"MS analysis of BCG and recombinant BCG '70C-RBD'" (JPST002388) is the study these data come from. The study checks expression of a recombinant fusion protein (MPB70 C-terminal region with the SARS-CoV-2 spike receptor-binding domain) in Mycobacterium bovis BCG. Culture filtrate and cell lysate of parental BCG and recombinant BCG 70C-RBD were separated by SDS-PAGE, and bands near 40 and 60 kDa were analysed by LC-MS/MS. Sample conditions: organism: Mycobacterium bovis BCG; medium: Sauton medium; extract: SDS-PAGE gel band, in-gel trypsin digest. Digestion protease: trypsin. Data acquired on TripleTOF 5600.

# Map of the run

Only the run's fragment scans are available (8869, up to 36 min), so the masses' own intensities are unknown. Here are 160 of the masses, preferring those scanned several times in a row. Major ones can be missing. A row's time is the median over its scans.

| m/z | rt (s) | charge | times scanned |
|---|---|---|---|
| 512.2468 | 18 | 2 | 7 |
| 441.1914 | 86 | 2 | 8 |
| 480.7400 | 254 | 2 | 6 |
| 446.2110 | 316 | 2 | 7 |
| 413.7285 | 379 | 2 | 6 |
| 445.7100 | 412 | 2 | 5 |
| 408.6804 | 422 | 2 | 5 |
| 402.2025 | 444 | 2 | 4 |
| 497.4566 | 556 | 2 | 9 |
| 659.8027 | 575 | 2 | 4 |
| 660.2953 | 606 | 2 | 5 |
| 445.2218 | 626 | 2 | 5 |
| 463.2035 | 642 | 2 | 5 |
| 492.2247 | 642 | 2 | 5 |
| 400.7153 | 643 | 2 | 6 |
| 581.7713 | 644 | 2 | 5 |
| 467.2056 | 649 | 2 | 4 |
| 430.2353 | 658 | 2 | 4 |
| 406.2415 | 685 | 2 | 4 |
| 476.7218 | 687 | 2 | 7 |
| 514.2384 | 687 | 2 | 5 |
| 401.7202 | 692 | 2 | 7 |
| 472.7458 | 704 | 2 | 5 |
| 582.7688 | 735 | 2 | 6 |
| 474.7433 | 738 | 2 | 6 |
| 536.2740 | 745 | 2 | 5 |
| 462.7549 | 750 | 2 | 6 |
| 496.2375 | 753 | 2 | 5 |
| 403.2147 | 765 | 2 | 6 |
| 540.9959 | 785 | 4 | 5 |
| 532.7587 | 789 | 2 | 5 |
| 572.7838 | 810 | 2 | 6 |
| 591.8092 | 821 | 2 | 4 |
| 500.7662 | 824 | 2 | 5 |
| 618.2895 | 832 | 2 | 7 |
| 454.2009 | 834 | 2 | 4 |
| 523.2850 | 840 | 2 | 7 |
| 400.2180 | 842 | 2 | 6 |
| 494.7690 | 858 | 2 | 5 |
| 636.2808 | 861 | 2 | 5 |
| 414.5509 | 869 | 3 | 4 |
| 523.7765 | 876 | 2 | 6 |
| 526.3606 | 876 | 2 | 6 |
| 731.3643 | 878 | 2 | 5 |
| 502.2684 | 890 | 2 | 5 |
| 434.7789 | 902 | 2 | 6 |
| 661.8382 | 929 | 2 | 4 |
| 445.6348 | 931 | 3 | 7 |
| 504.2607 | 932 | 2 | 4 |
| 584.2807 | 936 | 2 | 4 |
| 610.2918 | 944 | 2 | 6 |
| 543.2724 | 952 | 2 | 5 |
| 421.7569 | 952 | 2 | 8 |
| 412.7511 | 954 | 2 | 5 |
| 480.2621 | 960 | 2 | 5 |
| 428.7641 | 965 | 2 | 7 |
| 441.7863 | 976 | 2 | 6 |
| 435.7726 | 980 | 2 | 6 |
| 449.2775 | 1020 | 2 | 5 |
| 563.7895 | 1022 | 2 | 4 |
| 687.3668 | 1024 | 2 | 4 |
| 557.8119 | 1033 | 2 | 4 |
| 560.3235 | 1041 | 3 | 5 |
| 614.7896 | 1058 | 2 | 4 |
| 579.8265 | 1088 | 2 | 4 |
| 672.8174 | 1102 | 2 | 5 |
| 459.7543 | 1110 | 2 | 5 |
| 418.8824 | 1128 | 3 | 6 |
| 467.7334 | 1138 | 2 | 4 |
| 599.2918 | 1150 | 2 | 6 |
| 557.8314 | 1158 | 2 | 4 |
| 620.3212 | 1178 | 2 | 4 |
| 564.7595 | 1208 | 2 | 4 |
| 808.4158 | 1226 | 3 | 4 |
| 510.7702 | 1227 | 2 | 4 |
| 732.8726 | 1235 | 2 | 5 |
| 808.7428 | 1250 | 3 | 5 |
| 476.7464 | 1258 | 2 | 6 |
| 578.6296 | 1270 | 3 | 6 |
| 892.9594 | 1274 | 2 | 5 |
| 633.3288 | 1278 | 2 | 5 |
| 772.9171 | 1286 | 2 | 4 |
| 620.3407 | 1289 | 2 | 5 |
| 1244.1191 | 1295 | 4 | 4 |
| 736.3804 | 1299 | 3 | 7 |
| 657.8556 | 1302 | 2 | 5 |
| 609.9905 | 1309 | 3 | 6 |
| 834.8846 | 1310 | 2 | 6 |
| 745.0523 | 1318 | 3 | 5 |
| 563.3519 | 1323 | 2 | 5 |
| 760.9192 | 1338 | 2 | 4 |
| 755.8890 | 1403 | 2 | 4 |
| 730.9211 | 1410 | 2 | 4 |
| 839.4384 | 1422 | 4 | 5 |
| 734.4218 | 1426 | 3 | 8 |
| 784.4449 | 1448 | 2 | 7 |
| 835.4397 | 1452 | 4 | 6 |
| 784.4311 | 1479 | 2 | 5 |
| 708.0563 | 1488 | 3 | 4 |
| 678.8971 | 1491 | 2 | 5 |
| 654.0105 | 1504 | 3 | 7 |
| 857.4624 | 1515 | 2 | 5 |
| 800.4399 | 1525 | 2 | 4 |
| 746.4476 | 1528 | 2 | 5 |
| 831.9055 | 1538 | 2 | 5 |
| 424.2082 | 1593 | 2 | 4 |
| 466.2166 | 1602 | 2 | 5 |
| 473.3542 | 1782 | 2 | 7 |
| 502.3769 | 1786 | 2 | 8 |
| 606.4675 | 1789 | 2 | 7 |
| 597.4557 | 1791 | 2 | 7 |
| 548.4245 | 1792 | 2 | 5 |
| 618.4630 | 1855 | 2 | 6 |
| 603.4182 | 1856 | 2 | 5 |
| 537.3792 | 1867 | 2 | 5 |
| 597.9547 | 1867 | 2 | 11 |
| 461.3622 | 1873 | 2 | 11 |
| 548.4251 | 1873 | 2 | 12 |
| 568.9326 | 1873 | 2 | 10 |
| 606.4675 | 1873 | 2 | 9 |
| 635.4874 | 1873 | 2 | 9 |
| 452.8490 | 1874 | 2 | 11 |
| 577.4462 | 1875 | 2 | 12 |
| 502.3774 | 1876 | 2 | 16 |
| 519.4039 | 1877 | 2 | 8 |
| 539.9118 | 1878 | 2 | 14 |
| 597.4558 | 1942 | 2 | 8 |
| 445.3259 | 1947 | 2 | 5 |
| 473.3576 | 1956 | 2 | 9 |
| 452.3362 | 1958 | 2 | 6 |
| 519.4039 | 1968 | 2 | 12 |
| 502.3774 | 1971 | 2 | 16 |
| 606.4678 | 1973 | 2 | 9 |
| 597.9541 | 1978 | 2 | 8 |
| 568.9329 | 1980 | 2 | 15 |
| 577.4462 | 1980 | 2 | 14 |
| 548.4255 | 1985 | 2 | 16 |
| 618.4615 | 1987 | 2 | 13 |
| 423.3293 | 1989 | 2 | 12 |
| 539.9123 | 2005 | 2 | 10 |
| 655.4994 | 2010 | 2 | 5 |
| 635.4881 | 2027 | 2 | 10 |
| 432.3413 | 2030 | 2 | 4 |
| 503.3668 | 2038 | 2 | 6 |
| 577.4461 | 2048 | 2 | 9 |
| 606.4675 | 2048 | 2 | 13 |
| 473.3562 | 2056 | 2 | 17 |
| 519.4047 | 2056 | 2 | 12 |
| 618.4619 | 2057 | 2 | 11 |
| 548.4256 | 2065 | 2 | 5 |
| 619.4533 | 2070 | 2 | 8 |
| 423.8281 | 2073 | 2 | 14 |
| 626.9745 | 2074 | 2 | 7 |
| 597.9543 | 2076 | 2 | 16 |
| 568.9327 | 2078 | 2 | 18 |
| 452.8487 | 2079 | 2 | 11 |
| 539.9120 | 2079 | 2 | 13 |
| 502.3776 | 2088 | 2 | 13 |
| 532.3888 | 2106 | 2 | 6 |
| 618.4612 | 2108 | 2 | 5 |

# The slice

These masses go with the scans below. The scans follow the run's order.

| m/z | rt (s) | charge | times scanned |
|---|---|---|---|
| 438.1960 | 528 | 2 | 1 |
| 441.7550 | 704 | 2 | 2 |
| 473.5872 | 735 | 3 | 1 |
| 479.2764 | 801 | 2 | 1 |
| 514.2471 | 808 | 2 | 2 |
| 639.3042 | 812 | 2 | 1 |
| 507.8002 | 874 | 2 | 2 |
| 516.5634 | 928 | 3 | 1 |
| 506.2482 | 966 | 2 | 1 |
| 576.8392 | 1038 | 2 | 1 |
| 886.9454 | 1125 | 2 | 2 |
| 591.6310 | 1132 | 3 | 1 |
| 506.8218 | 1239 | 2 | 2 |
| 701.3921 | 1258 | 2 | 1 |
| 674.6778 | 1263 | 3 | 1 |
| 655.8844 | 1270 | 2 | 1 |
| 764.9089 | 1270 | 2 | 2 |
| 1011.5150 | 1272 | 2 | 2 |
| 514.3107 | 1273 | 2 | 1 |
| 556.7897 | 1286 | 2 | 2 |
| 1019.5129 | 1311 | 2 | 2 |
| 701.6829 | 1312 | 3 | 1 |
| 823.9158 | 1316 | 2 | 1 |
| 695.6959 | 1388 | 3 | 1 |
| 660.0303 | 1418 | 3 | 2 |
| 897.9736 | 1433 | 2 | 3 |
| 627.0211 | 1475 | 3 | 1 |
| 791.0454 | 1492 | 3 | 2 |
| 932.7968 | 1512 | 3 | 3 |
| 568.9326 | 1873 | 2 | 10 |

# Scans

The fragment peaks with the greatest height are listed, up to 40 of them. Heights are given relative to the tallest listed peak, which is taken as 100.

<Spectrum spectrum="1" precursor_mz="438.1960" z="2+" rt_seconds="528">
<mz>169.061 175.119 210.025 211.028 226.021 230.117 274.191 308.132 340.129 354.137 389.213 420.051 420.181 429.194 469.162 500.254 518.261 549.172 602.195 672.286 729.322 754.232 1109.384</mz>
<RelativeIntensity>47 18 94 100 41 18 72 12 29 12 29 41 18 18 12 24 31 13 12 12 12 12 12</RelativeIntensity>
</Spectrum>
Interpretation: EGGNEDVR
Est. probability: 0.99
Not ruled out: none in contention
Ion assignments:
175.119: y1
274.191: y2
389.213: y3
518.261: y4
602.195: b6
500.254: y4-H2O
672.286: y6-NH3
729.322: y7-NH3
169.061: b2-H2O
340.129: b4-H2O
469.162: b5-H2O
429.194: p-H2O²⁺

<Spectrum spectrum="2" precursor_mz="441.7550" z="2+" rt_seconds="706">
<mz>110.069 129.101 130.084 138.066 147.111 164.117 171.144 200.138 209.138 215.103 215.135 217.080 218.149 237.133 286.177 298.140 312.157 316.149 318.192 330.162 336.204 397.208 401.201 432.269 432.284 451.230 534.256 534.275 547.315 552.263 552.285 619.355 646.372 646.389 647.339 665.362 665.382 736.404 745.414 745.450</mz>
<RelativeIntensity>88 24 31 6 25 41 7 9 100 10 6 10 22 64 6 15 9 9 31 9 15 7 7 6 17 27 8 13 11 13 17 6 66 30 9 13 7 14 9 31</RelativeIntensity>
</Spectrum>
Interpretation: HVVDTLAK
Est. probability: 0.99
Not ruled out: none in contention
Ion assignments:
147.111: y1
218.149: y2
432.284: y4
547.315: y5
646.372: y6
745.450: y7
237.133: b2
336.204: b3
451.230: b4
552.285: b5
665.362: b6
736.404: b7
129.101: y1-H2O
130.084: y1-NH3
200.138: y2-H2O
318.192: b3-H2O
534.275: b5-H2O
647.339: b6-H2O
209.138: a2
215.103: int(VD)
286.177: int(TLA)
298.140: int(VDT-H2O)
316.149: int(VDT)
401.201: int(DTLA)
110.069: Imm-H

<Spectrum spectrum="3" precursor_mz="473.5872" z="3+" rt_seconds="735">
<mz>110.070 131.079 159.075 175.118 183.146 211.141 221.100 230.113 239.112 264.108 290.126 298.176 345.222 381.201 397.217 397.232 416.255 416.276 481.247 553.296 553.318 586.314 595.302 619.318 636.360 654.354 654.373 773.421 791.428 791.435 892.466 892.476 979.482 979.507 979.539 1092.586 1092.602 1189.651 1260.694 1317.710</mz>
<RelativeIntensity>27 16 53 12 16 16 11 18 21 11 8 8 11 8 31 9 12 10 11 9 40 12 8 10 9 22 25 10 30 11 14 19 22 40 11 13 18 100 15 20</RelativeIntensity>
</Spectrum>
Interpretation: TGAPISTHTHAGLR
Est. probability: 0.99
Not ruled out: none in contention
Ion assignments:
175.118: y1
345.222: y3
416.255: y4
553.318: y5
654.373: y6
791.428: y7
892.476: y8
979.507: y9
1092.586: y10
1189.651: y11
397.217: y11³⁺
1260.694: y12
1317.710: y13
159.075: b2
230.113: b3
636.360: y6-H2O
773.421: y7-H2O
481.247: y9-H2O²⁺
586.314: y11-H2O²⁺
131.079: a2
239.112: int(TH)
298.176: int(PIS)
110.070: Imm-H

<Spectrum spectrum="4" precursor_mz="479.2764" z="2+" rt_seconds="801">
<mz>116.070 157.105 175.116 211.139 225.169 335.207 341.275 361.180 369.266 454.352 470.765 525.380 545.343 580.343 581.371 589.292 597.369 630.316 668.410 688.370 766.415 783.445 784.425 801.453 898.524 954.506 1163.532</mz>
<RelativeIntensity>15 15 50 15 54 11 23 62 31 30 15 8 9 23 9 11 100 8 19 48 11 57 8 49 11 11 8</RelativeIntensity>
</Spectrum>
Interpretation: RIVIDADR
Est. probability: 0.99
Not ruled out: none in contention
Ion assignments:
175.116: y1
361.180: y3
589.292: y5
688.370: y6
801.453: y7
369.266: b3
597.369: b5
668.410: b6
783.445: b7
784.425: y7-NH3
580.343: b5-NH3
766.415: b7-NH3
470.765: p-NH3²⁺

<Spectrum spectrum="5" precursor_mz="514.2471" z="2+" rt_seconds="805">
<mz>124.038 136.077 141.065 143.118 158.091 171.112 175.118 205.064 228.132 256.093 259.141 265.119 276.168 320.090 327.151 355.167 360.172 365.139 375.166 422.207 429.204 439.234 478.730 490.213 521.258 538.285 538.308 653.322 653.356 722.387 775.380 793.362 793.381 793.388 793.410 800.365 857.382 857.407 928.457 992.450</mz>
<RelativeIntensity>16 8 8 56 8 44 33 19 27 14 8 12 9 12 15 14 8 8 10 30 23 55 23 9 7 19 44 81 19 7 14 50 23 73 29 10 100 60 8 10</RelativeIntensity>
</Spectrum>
Interpretation: AVGM[Oxidation]DVYTR
Est. probability: 0.99
Not ruled out: none in contention
Ion assignments:
175.118: y1
276.168: y2
439.234: y3
538.308: y4
653.322: y5
800.365: y6
857.382: y7
478.730: y8²⁺
171.112: b2
228.132: b3
375.166: b4
158.091: y1-NH3
259.141: y2-NH3
422.207: y3-NH3
793.381: y7-CH4SO
143.118: a2
205.064: int(GM[Oxidation])
265.119: int(YT)
320.090: int(GM[Oxidation]D)
136.077: Imm-Y

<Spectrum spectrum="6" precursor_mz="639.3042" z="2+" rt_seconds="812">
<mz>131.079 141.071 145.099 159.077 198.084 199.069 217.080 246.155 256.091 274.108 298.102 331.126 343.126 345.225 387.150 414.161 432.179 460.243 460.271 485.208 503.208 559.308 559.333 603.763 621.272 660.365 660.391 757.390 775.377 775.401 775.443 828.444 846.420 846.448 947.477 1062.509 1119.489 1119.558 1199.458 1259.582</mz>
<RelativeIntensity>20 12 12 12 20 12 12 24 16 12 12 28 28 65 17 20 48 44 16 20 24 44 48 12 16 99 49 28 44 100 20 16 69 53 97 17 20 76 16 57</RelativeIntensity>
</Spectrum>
Interpretation: ASGDTADTVDVAR
Est. probability: 0.99
Not ruled out: none in contention
Ion assignments:
246.155: y2
345.225: y3
460.243: y4
660.365: y6
775.401: y7
846.420: y8
947.477: y9
1062.509: y10
159.077: b2
331.126: b4
432.179: b5
503.208: b6
757.390: y7-H2O
198.084: b3-H2O
414.161: b5-H2O
485.208: b6-H2O
131.079: a2
199.069: int(DT-H2O)
217.080: int(DT)

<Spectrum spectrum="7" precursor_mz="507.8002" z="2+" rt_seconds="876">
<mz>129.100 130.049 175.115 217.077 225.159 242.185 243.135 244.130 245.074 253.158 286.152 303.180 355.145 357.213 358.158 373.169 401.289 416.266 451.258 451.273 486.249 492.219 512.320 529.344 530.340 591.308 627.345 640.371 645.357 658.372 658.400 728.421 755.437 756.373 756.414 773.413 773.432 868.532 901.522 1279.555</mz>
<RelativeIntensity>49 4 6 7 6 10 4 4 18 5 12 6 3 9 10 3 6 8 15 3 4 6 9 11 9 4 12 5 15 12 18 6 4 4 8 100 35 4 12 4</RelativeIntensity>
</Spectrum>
Interpretation: LKDELLRQ
Est. probability: 0.99
Not ruled out: none in contention
Ion assignments:
303.180: y2
416.266: y3
529.344: y4
658.400: y5
773.413: y6
901.522: y7
451.258: y7²⁺
242.185: b2
357.213: b3
486.249: b4
868.532: b7
130.049: y1-NH3
286.152: y2-NH3
512.320: y4-NH3
640.371: y5-H2O
225.159: b2-NH3
243.135: int(EL)
244.130: int(KD)
245.074: int(DE)
358.158: int(DEL)
373.169: int(KDE)

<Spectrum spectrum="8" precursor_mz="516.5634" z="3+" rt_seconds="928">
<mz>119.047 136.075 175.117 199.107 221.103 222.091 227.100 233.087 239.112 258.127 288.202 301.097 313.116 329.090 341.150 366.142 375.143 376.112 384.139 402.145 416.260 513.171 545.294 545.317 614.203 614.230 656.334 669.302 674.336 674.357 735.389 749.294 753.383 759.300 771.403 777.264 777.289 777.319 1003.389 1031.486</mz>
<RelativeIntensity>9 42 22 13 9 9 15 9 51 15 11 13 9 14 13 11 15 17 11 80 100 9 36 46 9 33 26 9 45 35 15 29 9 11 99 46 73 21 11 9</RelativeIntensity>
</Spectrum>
Interpretation: THM[Dioxidation]PDYPEEGALR
Est. probability: 0.90
Not ruled out: none in contention
Ion assignments:
175.117: y1
288.202: y2
416.260: y4
545.294: y5
674.336: y6
771.403: y7
239.112: b2
402.145: b3
614.230: b5
777.289: b6
1003.389: b8
656.334: y6-H2O
753.383: y7-H2O
1031.486: y9-H2O
221.103: b2-H2O
384.139: b3-H2O
749.294: a6
199.107: int(PE-CO)
227.100: int(PE)
301.097: int(HM[Dioxidation])
513.171: int(HM[Dioxidation]PD)
136.075: Imm-Y

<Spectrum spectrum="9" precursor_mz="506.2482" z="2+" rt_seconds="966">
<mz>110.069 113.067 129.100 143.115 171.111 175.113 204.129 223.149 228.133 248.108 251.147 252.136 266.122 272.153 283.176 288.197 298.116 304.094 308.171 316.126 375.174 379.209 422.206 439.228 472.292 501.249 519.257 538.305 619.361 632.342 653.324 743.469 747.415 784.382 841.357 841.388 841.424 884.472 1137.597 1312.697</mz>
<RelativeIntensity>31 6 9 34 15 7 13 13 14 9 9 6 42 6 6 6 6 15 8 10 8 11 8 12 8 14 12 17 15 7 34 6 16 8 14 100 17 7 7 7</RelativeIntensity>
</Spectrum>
Against scan 5, the neutral mass is about 16.00 Da lighter. Shared peaks include that scan's b2, b3, y3, y4 and y5. Moved by the same mass: scan 5's y7 to 841.388.
Interpretation: AVGMDVYTR
Est. probability: 0.99
Not ruled out: none in contention
Ion assignments:
439.228: y3
538.305: y4
653.324: y5
841.388: y7
171.111: b2
228.133: b3
422.206: y3-NH3
304.094: int(GMD)

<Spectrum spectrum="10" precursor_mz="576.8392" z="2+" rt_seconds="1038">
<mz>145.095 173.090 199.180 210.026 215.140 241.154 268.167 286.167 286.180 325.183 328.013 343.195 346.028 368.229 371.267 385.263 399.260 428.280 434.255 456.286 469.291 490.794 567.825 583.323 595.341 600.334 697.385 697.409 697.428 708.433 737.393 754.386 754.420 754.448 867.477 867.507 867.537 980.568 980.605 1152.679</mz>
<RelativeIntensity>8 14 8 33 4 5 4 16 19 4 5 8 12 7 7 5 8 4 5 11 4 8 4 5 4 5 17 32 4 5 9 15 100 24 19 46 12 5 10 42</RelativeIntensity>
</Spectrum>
Interpretation: TAIIGPNTPIR
Est. probability: 0.99
Not ruled out: none in contention
Ion assignments:
385.263: y3
697.409: y6
754.420: y7
867.507: y8
434.255: y8²⁺
980.605: y9
490.794: y9²⁺
173.090: b2
286.180: b3
399.260: b4
456.286: b5
368.229: y3-NH3
583.323: y5-NH3
737.393: y7-NH3
268.167: b3-H2O
145.095: a2
371.267: a4
567.825: p-H2O²⁺
1152.679: p

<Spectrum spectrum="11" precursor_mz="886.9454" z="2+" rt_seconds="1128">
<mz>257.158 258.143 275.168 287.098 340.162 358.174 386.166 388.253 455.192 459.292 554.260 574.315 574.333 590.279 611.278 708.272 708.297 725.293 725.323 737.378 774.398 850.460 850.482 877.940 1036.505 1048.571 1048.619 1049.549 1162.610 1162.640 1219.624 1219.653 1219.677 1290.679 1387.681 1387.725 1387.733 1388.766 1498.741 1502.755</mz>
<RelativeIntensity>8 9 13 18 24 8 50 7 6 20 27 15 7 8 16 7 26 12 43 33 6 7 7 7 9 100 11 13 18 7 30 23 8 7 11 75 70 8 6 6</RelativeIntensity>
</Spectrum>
Interpretation: VGGGDPAGNPTLYDAIQK
Est. probability: 0.99
Not ruled out: none in contention
Ion assignments:
275.168: y2
388.253: y3
459.292: y4
574.315: y5
737.378: y6
850.460: y7
1048.571: y9
1162.610: y10
1219.624: y11
1290.679: y12
1387.725: y13
1502.755: y14
386.166: b5
554.260: b7
611.278: b8
725.323: b9
1036.505: b12
1498.741: b16
257.158: y2-H2O
258.143: y2-NH3
708.297: b9-NH3
358.174: a5
877.940: p-H2O²⁺
287.098: int(GGGD)
340.162: int(PAGN)
590.279: int(PTLYD)

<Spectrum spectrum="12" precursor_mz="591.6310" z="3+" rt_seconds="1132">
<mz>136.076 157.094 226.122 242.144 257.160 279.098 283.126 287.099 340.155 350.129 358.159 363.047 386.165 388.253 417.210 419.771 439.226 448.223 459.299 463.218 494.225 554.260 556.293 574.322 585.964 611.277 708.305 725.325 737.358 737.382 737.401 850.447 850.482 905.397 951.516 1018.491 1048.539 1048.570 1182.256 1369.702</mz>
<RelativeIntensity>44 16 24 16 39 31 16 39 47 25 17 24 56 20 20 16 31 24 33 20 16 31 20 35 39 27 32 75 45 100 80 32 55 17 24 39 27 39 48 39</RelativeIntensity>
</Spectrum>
Same neutral mass as scan 11, in a different charge state and at about the same time. Shared peaks include that scan's b7, b8, b9, y3, y4, y5, y6 and y9.
Interpretation: VGGGDPAGNPTLYDAIQK
Est. probability: 0.99
Not ruled out: none in contention
Ion assignments:
388.253: y3
459.299: y4
574.322: y5
737.382: y6
850.482: y7
951.516: y8
1048.570: y9
386.165: b5
554.260: b7
611.277: b8
725.325: b9
257.160: y2-H2O
1369.702: y13-H2O
708.305: b9-NH3
905.397: b11-H2O
1018.491: b12-H2O
585.964: p-NH3³⁺
226.122: int(PAG)
279.098: int(YD)
287.099: int(GGGD)
463.218: int(LYDA)
136.076: Imm-Y

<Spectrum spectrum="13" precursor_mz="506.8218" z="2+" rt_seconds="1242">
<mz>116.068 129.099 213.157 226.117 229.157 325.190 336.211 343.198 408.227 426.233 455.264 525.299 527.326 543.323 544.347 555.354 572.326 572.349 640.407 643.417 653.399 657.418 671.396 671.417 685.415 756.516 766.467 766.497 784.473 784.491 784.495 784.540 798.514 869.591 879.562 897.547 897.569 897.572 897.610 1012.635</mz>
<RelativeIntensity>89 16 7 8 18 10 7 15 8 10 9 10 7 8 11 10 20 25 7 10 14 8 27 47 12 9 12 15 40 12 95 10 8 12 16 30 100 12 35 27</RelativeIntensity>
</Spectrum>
Interpretation: KTVGSVVLLP
Est. probability: 0.90
Not ruled out: none in contention
Ion assignments:
229.157: y2
572.349: b6
671.417: b7
336.211: b7²⁺
784.491: b8
897.572: b9
455.264: b5-H2O
653.399: b7-H2O
766.497: b8-H2O
879.562: b9-H2O
544.347: a6
643.417: a7
869.591: a9
343.198: int(VGSV)

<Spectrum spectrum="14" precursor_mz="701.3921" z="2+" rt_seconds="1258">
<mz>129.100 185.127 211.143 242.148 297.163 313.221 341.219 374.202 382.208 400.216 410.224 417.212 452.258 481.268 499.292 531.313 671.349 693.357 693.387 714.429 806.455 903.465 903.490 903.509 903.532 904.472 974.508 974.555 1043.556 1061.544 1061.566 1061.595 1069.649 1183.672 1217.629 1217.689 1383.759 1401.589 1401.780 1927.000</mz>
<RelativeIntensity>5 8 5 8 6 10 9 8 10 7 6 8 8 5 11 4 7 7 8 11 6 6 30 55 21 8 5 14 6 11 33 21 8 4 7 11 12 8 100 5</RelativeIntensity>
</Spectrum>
Interpretation: ALGVSAPIYLGGAGR
Est. probability: 0.99
Not ruled out: none in contention
Ion assignments:
693.357: y7
806.455: y8
903.509: y9
452.258: y9²⁺
974.555: y10
1061.566: y11
185.127: b2
242.148: b3
341.219: b4
499.292: b6
1043.556: y11-H2O
481.268: b6-H2O

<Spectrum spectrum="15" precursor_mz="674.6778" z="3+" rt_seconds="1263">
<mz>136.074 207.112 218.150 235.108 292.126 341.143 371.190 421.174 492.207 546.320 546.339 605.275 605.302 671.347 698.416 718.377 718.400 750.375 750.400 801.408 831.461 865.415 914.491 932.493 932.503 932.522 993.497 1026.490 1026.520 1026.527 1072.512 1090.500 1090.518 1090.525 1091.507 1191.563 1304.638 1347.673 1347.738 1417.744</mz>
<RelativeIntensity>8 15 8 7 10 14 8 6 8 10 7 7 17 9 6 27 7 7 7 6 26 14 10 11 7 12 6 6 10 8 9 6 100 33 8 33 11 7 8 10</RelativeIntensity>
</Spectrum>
Interpretation: AYGAELILTPGADGM[Oxidation]SGAIAK
Est. probability: 0.99
Not ruled out: none in contention
Ion assignments:
218.150: y2
546.320: y6
750.375: y8
865.415: y9
1090.518: y12
1191.563: y13
1304.638: y14
1417.744: y15
235.108: b2
292.126: b3
492.207: b5
605.302: b6
718.377: b7
831.461: b8
932.503: b9
801.408: y9-CH4SO
1026.520: y12-CH4SO
1072.512: y12-H2O
914.491: b9-H2O
207.112: a2
341.143: int(PGAD)
371.190: int(GAEL)
421.174: int(YGAE)
136.074: Imm-Y

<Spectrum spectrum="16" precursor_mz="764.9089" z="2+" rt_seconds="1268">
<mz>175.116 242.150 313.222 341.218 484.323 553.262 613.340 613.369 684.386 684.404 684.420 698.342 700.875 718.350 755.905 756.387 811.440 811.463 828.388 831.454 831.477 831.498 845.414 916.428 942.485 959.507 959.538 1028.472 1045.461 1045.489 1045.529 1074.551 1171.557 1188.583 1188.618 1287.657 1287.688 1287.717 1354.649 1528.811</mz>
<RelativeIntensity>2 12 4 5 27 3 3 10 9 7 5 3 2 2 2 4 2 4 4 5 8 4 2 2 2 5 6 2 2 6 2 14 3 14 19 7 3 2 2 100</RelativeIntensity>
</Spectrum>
Interpretation: GALVNDQFAEPLVR
Est. probability: 0.99
Not ruled out: none in contention
Ion assignments:
175.116: y1
484.323: y4
613.369: y5
684.404: y6
831.477: y7
959.538: y8
1074.551: y9
1188.618: y10
1287.657: y11
700.875: y12²⁺
242.150: b3
341.218: b4
698.342: b7
845.414: b8
1045.489: b10
1171.557: y10-NH3
553.262: b6-NH3
828.388: b8-NH3
1028.472: b10-NH3
313.222: a4
755.905: p-H2O²⁺
756.387: p-NH3²⁺
1528.811: p

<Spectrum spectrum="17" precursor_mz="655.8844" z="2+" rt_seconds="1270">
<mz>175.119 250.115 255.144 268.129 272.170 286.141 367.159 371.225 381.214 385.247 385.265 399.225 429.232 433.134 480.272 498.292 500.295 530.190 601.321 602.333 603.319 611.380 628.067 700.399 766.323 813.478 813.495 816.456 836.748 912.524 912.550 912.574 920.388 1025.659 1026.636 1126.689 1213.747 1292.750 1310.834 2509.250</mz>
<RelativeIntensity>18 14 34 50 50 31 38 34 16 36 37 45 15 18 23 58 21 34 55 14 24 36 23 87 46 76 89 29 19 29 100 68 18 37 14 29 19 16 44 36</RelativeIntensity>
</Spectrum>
Interpretation: PSTIVIVTDIPR
Est. probability: 0.99
Not ruled out: none in contention
Ion assignments:
175.119: y1
272.170: y2
601.321: y5
700.399: y6
813.478: y7
912.550: y8
1126.689: y10
286.141: b3
399.225: b4
498.292: b5
611.380: b6
255.144: y2-NH3
268.129: b3-H2O
381.214: b4-H2O
480.272: b5-H2O
429.232: int(IVTD)

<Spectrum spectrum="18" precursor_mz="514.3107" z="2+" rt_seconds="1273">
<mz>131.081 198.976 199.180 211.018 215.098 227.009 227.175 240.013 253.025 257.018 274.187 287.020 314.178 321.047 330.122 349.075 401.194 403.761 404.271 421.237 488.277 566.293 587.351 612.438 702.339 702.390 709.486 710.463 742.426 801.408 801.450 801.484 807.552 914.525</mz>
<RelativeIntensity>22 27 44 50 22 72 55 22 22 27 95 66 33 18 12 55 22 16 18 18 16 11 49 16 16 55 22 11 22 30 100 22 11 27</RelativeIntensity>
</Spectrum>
Interpretation: LLVDVVDVR
Est. probability: 0.99
Not ruled out: none in contention
Ion assignments:
274.187: y2
488.277: y4
587.351: y5
702.390: y6
801.450: y7
914.525: y8
227.175: b2
199.180: a2

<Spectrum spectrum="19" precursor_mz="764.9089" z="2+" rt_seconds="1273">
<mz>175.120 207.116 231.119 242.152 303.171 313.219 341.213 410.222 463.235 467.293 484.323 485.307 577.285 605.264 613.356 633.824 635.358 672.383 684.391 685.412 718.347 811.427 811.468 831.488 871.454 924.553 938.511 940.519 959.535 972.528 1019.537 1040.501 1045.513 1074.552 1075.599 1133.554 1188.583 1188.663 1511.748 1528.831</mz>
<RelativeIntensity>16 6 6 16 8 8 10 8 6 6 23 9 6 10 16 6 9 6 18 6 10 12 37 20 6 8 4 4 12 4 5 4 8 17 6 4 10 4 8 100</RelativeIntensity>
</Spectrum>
Same precursor as scan 16 and at about the same time. Recurring here: that scan's b4, y1, y4, y5, y6, y7, y8 and y9.
Interpretation: GALVNDQFAEPLVR
Est. probability: 0.99
Not ruled out: none in contention
Ion assignments:
175.120: y1
484.323: y4
613.356: y5
684.391: y6
831.488: y7
959.535: y8
1074.552: y9
1188.583: y10
242.152: b3
341.213: b4
1045.513: b10
467.293: y4-NH3

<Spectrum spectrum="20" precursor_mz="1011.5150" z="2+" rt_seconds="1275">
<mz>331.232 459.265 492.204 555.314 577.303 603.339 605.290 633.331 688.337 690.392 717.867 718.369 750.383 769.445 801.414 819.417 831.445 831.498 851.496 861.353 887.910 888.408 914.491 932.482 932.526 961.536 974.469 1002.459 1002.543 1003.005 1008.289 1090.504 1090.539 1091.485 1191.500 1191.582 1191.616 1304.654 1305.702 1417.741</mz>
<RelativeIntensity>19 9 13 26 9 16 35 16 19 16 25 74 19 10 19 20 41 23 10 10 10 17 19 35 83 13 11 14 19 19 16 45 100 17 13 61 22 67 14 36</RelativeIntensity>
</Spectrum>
Same neutral mass as scan 15, in a different charge state and at about the same time. The peaks in common include that scan's b6, b7, b8, y8, y12, y13, y14 and y15.
Interpretation: AYGAELILTPGADGM[Oxidation]SGAIAK
Est. probability: 0.90
Not ruled out: none in contention
Ion assignments:
331.232: y3
750.383: y8
1090.504: y12
1191.582: y13
1304.654: y14
1417.741: y15
492.204: b5
605.290: b6
718.369: b7
831.445: b8
932.526: b9
914.491: b9-H2O
1003.005: p-NH3²⁺

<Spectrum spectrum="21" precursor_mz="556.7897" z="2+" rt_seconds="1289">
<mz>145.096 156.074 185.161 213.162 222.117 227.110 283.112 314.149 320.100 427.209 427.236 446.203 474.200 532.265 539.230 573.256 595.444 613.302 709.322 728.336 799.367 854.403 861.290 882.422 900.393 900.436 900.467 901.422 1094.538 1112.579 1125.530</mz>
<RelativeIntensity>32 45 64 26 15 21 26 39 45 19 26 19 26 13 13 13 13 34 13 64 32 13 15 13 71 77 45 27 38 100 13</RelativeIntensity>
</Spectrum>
Interpretation: LVTADWLSAH
Est. probability: 0.99
Not ruled out: none in contention
Ion assignments:
156.074: y1
227.110: y2
314.149: y3
427.236: y4
613.302: y5
728.336: y6
799.367: y7
900.436: y8
213.162: b2
882.422: y8-H2O
185.161: a2
1112.579: p
474.200: int(TADW)

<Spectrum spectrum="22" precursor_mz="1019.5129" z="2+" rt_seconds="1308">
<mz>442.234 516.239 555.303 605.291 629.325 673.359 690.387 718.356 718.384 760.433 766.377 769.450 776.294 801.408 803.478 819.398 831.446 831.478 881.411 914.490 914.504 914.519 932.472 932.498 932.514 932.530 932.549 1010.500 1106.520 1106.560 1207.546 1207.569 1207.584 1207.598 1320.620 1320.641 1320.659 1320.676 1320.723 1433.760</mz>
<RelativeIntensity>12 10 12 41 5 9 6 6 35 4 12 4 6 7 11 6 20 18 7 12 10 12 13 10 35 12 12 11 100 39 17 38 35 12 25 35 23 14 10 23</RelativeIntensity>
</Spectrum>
Interpretation: AYGAELILTPGADGM[Dioxidation]SGAIAK
Est. probability: 0.35
Not ruled out: none in contention
Ion assignments:
766.377: y8
881.411: y9
1106.520: y12
1207.569: y13
1320.641: y14
605.291: b6
718.384: b7
831.446: b8
932.514: b9
914.504: b9-H2O
690.387: a7
1010.500: p-H2O²⁺

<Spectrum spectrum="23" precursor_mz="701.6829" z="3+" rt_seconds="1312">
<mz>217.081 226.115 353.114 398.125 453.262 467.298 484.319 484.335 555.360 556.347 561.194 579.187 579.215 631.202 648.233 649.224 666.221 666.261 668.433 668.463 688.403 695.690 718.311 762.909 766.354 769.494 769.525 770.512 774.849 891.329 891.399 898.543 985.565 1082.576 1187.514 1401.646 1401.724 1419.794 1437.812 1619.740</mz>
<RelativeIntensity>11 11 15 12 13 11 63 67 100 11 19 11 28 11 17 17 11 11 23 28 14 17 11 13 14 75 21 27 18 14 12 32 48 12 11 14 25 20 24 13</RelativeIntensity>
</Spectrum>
Interpretation: EDGNYSPQLNSETLAPVLR
Est. probability: 0.90
Not ruled out: none in contention
Ion assignments:
484.319: y4
555.360: y5
668.433: y6
769.494: y7
898.543: y8
985.565: y9
1437.812: y13
762.909: y14²⁺
579.215: b5
1619.740: b15
467.298: y4-NH3
1082.576: y10-NH3
1419.794: y13-H2O
398.125: b4-H2O
561.194: b5-H2O
648.233: b6-H2O
1187.514: b11-H2O
217.081: a2
695.690: p-H2O³⁺

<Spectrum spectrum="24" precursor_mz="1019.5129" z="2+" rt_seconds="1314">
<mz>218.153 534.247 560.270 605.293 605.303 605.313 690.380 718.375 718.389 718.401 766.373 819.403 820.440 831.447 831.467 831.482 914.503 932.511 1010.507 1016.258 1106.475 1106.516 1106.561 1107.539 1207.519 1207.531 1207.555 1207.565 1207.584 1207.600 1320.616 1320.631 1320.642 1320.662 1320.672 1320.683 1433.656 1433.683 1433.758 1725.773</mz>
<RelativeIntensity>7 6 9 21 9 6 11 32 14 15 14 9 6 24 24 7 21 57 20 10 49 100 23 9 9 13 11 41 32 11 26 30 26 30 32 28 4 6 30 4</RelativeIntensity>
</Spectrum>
Interpretation: AYGAELILTPGADGM[Dioxidation]SGAIAK
Est. probability: 0.35
Not ruled out: none in contention
Ion assignments:
218.153: y2
766.373: y8
1106.516: y12
1207.565: y13
1320.642: y14
1433.758: y15
605.293: b6
718.375: b7
831.467: b8
932.511: b9
914.503: b9-H2O
690.380: a7
1010.507: p-H2O²⁺

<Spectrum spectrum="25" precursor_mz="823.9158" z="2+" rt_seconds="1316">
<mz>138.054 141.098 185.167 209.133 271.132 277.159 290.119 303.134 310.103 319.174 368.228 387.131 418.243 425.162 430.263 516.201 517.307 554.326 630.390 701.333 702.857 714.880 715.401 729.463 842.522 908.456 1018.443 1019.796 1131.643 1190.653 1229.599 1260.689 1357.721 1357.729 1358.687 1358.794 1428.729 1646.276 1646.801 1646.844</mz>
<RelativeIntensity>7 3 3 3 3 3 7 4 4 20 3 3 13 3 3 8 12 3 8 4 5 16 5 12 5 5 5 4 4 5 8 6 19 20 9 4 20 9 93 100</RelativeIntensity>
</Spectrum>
Interpretation: AM[Oxidation]APEC[Carbamidomethyl]ELVIVVGSR
Est. probability: 0.99
Not ruled out: none in contention
Ion assignments:
319.174: y3
418.243: y4
517.307: y5
630.390: y6
729.463: y7
1357.721: y12
1428.729: y13
714.880: y13²⁺
290.119: b3
1229.599: b11

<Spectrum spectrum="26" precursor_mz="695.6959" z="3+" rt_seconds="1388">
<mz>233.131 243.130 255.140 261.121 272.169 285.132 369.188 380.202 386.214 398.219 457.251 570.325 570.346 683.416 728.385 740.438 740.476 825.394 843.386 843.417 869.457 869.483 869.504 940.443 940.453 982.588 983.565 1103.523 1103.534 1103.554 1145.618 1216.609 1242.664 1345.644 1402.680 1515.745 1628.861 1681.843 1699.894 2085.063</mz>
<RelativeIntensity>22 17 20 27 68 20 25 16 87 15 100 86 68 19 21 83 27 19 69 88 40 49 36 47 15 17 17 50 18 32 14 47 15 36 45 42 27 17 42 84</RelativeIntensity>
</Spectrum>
Interpretation: HFITASADPYLEGLLANPR
Est. probability: 0.99
Not ruled out: none in contention
Ion assignments:
272.169: y2
386.214: y3
457.251: y4
570.346: y5
683.416: y6
740.438: y7
869.483: y8
1145.618: y10
1242.664: y11
285.132: b2
398.219: b3
728.385: b7
843.386: b8
940.453: b9
1103.523: b10
1216.609: b11
1345.644: b12
1402.680: b13
1515.745: b14
1628.861: b15
1699.894: b16
255.140: y2-NH3
369.188: y3-NH3
380.202: b3-H2O
825.394: b8-H2O
1681.843: b16-H2O
2085.063: p
261.121: int(PY)

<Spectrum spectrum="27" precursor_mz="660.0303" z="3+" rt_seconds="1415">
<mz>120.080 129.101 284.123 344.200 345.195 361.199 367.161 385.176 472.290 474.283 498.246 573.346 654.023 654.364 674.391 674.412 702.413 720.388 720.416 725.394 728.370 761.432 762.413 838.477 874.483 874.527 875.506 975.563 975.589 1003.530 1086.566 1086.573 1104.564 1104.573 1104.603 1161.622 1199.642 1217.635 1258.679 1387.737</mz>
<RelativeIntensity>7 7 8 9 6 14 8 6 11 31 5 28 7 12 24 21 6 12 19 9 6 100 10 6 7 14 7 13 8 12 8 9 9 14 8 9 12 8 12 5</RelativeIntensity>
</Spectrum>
Interpretation: FTKPVFPGETLSTVIWR
Est. probability: 0.99
Not ruled out: none in contention
Ion assignments:
361.199: y2
474.283: y3
674.391: y5
761.432: y6
874.527: y7
975.563: y8
1104.603: y9
1161.622: y10
1258.679: y11
573.346: b5
720.416: b6
874.483: b8
1003.530: b9
1104.573: b10
1086.566: b10-H2O
1199.642: b11-H2O
1387.737: b13-H2O
654.023: p-H2O³⁺
654.364: p-NH3³⁺
284.123: int(PGE)
344.200: int(PVF)
472.290: int(KPVF)
120.080: Imm-F

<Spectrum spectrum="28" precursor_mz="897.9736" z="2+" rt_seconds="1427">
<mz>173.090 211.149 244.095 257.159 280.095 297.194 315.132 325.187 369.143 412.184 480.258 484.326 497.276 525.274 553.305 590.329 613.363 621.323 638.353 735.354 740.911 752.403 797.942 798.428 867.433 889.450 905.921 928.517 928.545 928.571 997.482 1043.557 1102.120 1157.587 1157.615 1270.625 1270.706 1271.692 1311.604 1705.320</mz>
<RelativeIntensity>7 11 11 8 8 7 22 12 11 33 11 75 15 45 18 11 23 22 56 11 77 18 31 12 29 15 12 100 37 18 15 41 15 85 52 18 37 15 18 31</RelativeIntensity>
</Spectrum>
Interpretation: AENPLINDPFAEPLVR
Est. probability: 0.99
Not ruled out: none in contention
Ion assignments:
484.326: y4
613.363: y5
928.517: y8
1043.557: y9
1157.587: y10
740.911: y13²⁺
797.942: y14²⁺
315.132: b3
412.184: b4
525.274: b5
638.353: b6
752.403: b7
867.433: b8
1311.604: b12
257.159: y2-NH3
621.323: b6-NH3
735.354: b7-NH3
173.090: a2
497.276: a5
889.450: p-NH3²⁺
244.095: int(EN)
325.187: int(NPL)

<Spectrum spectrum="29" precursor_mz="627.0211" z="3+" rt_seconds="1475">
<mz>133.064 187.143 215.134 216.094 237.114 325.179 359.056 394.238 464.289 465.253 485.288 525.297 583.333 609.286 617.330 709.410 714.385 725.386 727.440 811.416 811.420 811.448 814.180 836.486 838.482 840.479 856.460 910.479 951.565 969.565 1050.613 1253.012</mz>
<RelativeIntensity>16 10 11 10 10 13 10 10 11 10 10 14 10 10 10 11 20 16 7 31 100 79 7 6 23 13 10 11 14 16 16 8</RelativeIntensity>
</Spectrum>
Interpretation: TLNTIALELVPPNLEGGK
Est. probability: 0.90
Not ruled out: none in contention
Ion assignments:
617.330: y6
714.385: y7
727.440: b7
969.565: b9
838.482: b8-H2O
951.565: b9-H2O
187.143: a2

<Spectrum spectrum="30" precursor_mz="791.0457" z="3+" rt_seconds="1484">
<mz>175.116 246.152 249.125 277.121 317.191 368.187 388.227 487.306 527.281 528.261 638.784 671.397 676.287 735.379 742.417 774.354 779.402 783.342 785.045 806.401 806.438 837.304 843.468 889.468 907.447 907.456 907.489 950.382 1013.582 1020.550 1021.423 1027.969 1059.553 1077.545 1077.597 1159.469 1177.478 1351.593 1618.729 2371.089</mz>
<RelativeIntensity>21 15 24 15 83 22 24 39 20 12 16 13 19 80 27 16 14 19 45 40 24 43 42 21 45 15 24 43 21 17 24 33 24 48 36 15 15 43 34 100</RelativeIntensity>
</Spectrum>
Interpretation: FEGDSWDLASSVGLTATM[Oxidation]VAAAR
Est. probability: 0.99
Not ruled out: none in contention
Ion assignments:
175.116: y1
246.152: y2
317.191: y3
388.227: y4
487.306: y5
735.379: y7
907.456: y9
1020.550: y10
277.121: b2
837.304: b7
950.382: b8
1021.423: b9
1351.593: b13
742.417: y8-CH4SO
843.468: y9-CH4SO
889.468: y9-H2O
1059.553: y11-H2O
1177.478: b11-H2O
1618.729: b16-H2O
249.125: a2
785.045: p-H2O³⁺

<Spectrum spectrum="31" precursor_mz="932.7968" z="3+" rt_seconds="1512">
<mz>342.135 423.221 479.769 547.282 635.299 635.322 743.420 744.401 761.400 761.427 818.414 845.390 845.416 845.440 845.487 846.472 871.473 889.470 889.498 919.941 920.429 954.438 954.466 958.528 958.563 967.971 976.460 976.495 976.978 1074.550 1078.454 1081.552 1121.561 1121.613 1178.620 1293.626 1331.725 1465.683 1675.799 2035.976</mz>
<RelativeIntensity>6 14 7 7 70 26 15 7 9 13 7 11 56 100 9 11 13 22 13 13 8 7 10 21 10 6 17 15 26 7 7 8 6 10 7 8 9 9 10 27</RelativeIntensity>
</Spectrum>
Interpretation: AFLQSTIGAGQSGLGDN[Deamidated]GYIPIPDEFK
Est. probability: 0.98
Not ruled out: none in contention
Ion assignments:
423.221: y3
635.299: y5
845.440: y7
958.528: y8
479.769: y8²⁺
1178.620: y10
1293.626: y11
1465.683: y13
818.414: y15²⁺
954.466: y18²⁺
2035.976: y20
547.282: b5
761.427: b7
889.470: b9
1074.550: b11
1675.799: b18
743.420: b7-H2O
744.401: b7-NH3
871.473: b9-H2O

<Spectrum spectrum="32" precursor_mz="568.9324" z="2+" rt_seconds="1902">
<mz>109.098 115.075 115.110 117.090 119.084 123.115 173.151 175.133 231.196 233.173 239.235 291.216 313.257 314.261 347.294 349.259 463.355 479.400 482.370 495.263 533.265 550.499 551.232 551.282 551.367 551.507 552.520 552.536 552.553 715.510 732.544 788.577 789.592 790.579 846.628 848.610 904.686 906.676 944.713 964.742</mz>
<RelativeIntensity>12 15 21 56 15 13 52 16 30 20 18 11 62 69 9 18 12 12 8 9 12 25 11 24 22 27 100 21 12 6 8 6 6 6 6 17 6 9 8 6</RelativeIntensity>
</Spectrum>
Interpretation: none found

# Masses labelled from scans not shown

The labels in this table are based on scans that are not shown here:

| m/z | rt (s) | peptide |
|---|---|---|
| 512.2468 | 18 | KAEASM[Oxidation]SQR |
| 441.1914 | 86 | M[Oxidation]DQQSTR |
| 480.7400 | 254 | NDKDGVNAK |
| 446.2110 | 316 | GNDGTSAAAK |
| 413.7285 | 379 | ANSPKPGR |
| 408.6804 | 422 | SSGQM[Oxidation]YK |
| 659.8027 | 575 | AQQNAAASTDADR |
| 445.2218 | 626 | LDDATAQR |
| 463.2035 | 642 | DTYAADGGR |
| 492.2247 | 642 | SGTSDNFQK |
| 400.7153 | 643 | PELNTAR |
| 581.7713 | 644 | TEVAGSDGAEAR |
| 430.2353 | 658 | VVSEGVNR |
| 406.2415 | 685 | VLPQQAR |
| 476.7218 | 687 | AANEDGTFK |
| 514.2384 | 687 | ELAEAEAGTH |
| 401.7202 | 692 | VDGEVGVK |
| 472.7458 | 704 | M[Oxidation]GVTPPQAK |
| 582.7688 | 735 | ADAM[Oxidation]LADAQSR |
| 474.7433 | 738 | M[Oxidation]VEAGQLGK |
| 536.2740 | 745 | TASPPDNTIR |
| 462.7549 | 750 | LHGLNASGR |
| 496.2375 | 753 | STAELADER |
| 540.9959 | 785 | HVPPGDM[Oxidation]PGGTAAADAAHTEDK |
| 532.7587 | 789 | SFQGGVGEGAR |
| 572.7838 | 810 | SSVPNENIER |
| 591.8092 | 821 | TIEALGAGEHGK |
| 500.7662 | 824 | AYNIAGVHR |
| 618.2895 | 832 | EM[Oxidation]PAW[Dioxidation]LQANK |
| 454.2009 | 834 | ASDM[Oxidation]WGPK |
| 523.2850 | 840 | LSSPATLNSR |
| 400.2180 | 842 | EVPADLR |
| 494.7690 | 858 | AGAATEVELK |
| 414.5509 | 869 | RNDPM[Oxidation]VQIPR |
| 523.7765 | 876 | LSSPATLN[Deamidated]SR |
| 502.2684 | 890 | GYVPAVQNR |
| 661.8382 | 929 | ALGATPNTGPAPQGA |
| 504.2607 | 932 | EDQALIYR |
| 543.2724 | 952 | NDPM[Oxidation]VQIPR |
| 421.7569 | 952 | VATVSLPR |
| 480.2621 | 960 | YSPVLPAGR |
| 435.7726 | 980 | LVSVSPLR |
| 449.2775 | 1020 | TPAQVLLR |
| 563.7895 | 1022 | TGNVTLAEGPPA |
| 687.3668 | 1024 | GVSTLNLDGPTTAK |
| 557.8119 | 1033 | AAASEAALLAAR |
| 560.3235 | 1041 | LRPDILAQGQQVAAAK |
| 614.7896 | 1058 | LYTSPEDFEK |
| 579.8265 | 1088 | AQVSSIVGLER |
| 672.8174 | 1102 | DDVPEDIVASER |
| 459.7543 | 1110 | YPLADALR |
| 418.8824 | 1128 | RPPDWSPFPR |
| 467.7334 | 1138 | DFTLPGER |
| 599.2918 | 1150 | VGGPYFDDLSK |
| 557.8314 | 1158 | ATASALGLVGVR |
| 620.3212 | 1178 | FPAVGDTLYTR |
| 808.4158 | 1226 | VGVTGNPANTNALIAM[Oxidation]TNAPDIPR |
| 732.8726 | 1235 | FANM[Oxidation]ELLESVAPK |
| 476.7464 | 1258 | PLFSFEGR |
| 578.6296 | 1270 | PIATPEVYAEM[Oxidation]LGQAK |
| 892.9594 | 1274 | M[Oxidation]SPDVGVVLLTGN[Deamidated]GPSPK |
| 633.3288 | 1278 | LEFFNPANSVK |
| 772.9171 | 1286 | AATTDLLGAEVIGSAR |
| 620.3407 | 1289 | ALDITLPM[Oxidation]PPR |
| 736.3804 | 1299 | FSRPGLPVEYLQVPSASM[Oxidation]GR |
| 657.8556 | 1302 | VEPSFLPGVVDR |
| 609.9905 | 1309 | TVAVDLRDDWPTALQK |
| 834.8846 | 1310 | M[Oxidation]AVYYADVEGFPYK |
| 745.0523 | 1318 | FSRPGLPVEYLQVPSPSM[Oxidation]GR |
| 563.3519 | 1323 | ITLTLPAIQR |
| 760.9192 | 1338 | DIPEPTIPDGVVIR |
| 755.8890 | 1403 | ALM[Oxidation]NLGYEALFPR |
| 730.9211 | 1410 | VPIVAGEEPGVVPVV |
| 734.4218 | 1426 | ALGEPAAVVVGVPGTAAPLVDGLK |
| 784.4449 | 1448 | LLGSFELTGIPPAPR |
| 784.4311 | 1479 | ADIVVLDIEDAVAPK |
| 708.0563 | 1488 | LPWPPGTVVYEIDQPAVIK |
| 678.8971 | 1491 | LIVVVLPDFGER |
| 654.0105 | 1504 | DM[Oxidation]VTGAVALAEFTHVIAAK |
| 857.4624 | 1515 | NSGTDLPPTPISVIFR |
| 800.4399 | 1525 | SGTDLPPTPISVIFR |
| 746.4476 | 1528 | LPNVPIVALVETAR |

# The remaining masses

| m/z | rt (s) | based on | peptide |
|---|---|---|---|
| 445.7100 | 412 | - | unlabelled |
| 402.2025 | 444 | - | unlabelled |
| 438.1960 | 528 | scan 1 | EGGNEDVR |
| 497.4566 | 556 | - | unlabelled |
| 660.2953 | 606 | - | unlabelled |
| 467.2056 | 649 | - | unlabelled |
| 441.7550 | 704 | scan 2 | HVVDTLAK |
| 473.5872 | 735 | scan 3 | TGAPISTHTHAGLR |
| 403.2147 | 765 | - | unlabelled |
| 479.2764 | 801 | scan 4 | RIVIDADR |
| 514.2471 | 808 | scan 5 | AVGM[Oxidation]DVYTR |
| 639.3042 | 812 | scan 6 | ASGDTADTVDVAR |
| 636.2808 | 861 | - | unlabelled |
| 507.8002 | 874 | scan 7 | LKDELLRQ |
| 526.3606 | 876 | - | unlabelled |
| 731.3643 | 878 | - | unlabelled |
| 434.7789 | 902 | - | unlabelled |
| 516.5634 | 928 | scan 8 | THM[Dioxidation]PDYPEEGALR |
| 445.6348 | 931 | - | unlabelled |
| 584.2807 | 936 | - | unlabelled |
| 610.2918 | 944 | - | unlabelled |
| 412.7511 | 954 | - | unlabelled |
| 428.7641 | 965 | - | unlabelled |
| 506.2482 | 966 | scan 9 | AVGMDVYTR |
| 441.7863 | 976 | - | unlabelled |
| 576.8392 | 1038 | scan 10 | TAIIGPNTPIR |
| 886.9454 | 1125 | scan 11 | VGGGDPAGNPTLYDAIQK |
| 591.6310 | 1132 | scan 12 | VGGGDPAGNPTLYDAIQK |
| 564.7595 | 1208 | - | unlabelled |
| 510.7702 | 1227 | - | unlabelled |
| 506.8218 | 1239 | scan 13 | KTVGSVVLLP |
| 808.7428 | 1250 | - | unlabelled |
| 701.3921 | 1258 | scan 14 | ALGVSAPIYLGGAGR |
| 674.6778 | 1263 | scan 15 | AYGAELILTPGADGM[Oxidation]SGAIAK |
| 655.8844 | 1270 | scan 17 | PSTIVIVTDIPR |
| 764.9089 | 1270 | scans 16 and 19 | GALVNDQFAEPLVR |
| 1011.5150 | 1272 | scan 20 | AYGAELILTPGADGM[Oxidation]SGAIAK |
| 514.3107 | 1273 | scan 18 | LLVDVVDVR |
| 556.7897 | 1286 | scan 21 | LVTADWLSAH |
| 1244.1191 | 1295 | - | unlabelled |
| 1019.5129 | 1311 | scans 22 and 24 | AYGAELILTPGADGM[Dioxidation]SGAIAK (only a guess) |
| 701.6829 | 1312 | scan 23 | EDGNYSPQLNSETLAPVLR |
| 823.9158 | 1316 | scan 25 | AM[Oxidation]APEC[Carbamidomethyl]ELVIVVGSR |
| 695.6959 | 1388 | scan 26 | HFITASADPYLEGLLANPR |
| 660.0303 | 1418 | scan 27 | FTKPVFPGETLSTVIWR |
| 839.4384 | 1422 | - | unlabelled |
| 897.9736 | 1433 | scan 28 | AENPLINDPFAEPLVR |
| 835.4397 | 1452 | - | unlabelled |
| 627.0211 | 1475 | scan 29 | TLNTIALELVPPNLEGGK |
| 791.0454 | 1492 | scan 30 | FEGDSWDLASSVGLTATM[Oxidation]VAAAR |
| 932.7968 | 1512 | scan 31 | AFLQSTIGAGQSGLGDN[Deamidated]GYIPIPDEFK |
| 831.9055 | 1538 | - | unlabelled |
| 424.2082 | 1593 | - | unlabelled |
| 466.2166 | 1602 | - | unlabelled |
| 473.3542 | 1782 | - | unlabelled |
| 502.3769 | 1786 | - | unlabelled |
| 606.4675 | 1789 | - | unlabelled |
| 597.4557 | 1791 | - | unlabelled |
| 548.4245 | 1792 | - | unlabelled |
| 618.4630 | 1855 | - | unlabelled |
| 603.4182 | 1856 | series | likely an ethoxylated polymer, one of a series with steps of C2H4O |
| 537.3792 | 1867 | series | likely an ethoxylated polymer, one of a series with steps of C2H4O |
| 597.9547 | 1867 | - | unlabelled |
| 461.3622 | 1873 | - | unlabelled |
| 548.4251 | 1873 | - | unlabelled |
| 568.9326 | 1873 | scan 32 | unlabelled |
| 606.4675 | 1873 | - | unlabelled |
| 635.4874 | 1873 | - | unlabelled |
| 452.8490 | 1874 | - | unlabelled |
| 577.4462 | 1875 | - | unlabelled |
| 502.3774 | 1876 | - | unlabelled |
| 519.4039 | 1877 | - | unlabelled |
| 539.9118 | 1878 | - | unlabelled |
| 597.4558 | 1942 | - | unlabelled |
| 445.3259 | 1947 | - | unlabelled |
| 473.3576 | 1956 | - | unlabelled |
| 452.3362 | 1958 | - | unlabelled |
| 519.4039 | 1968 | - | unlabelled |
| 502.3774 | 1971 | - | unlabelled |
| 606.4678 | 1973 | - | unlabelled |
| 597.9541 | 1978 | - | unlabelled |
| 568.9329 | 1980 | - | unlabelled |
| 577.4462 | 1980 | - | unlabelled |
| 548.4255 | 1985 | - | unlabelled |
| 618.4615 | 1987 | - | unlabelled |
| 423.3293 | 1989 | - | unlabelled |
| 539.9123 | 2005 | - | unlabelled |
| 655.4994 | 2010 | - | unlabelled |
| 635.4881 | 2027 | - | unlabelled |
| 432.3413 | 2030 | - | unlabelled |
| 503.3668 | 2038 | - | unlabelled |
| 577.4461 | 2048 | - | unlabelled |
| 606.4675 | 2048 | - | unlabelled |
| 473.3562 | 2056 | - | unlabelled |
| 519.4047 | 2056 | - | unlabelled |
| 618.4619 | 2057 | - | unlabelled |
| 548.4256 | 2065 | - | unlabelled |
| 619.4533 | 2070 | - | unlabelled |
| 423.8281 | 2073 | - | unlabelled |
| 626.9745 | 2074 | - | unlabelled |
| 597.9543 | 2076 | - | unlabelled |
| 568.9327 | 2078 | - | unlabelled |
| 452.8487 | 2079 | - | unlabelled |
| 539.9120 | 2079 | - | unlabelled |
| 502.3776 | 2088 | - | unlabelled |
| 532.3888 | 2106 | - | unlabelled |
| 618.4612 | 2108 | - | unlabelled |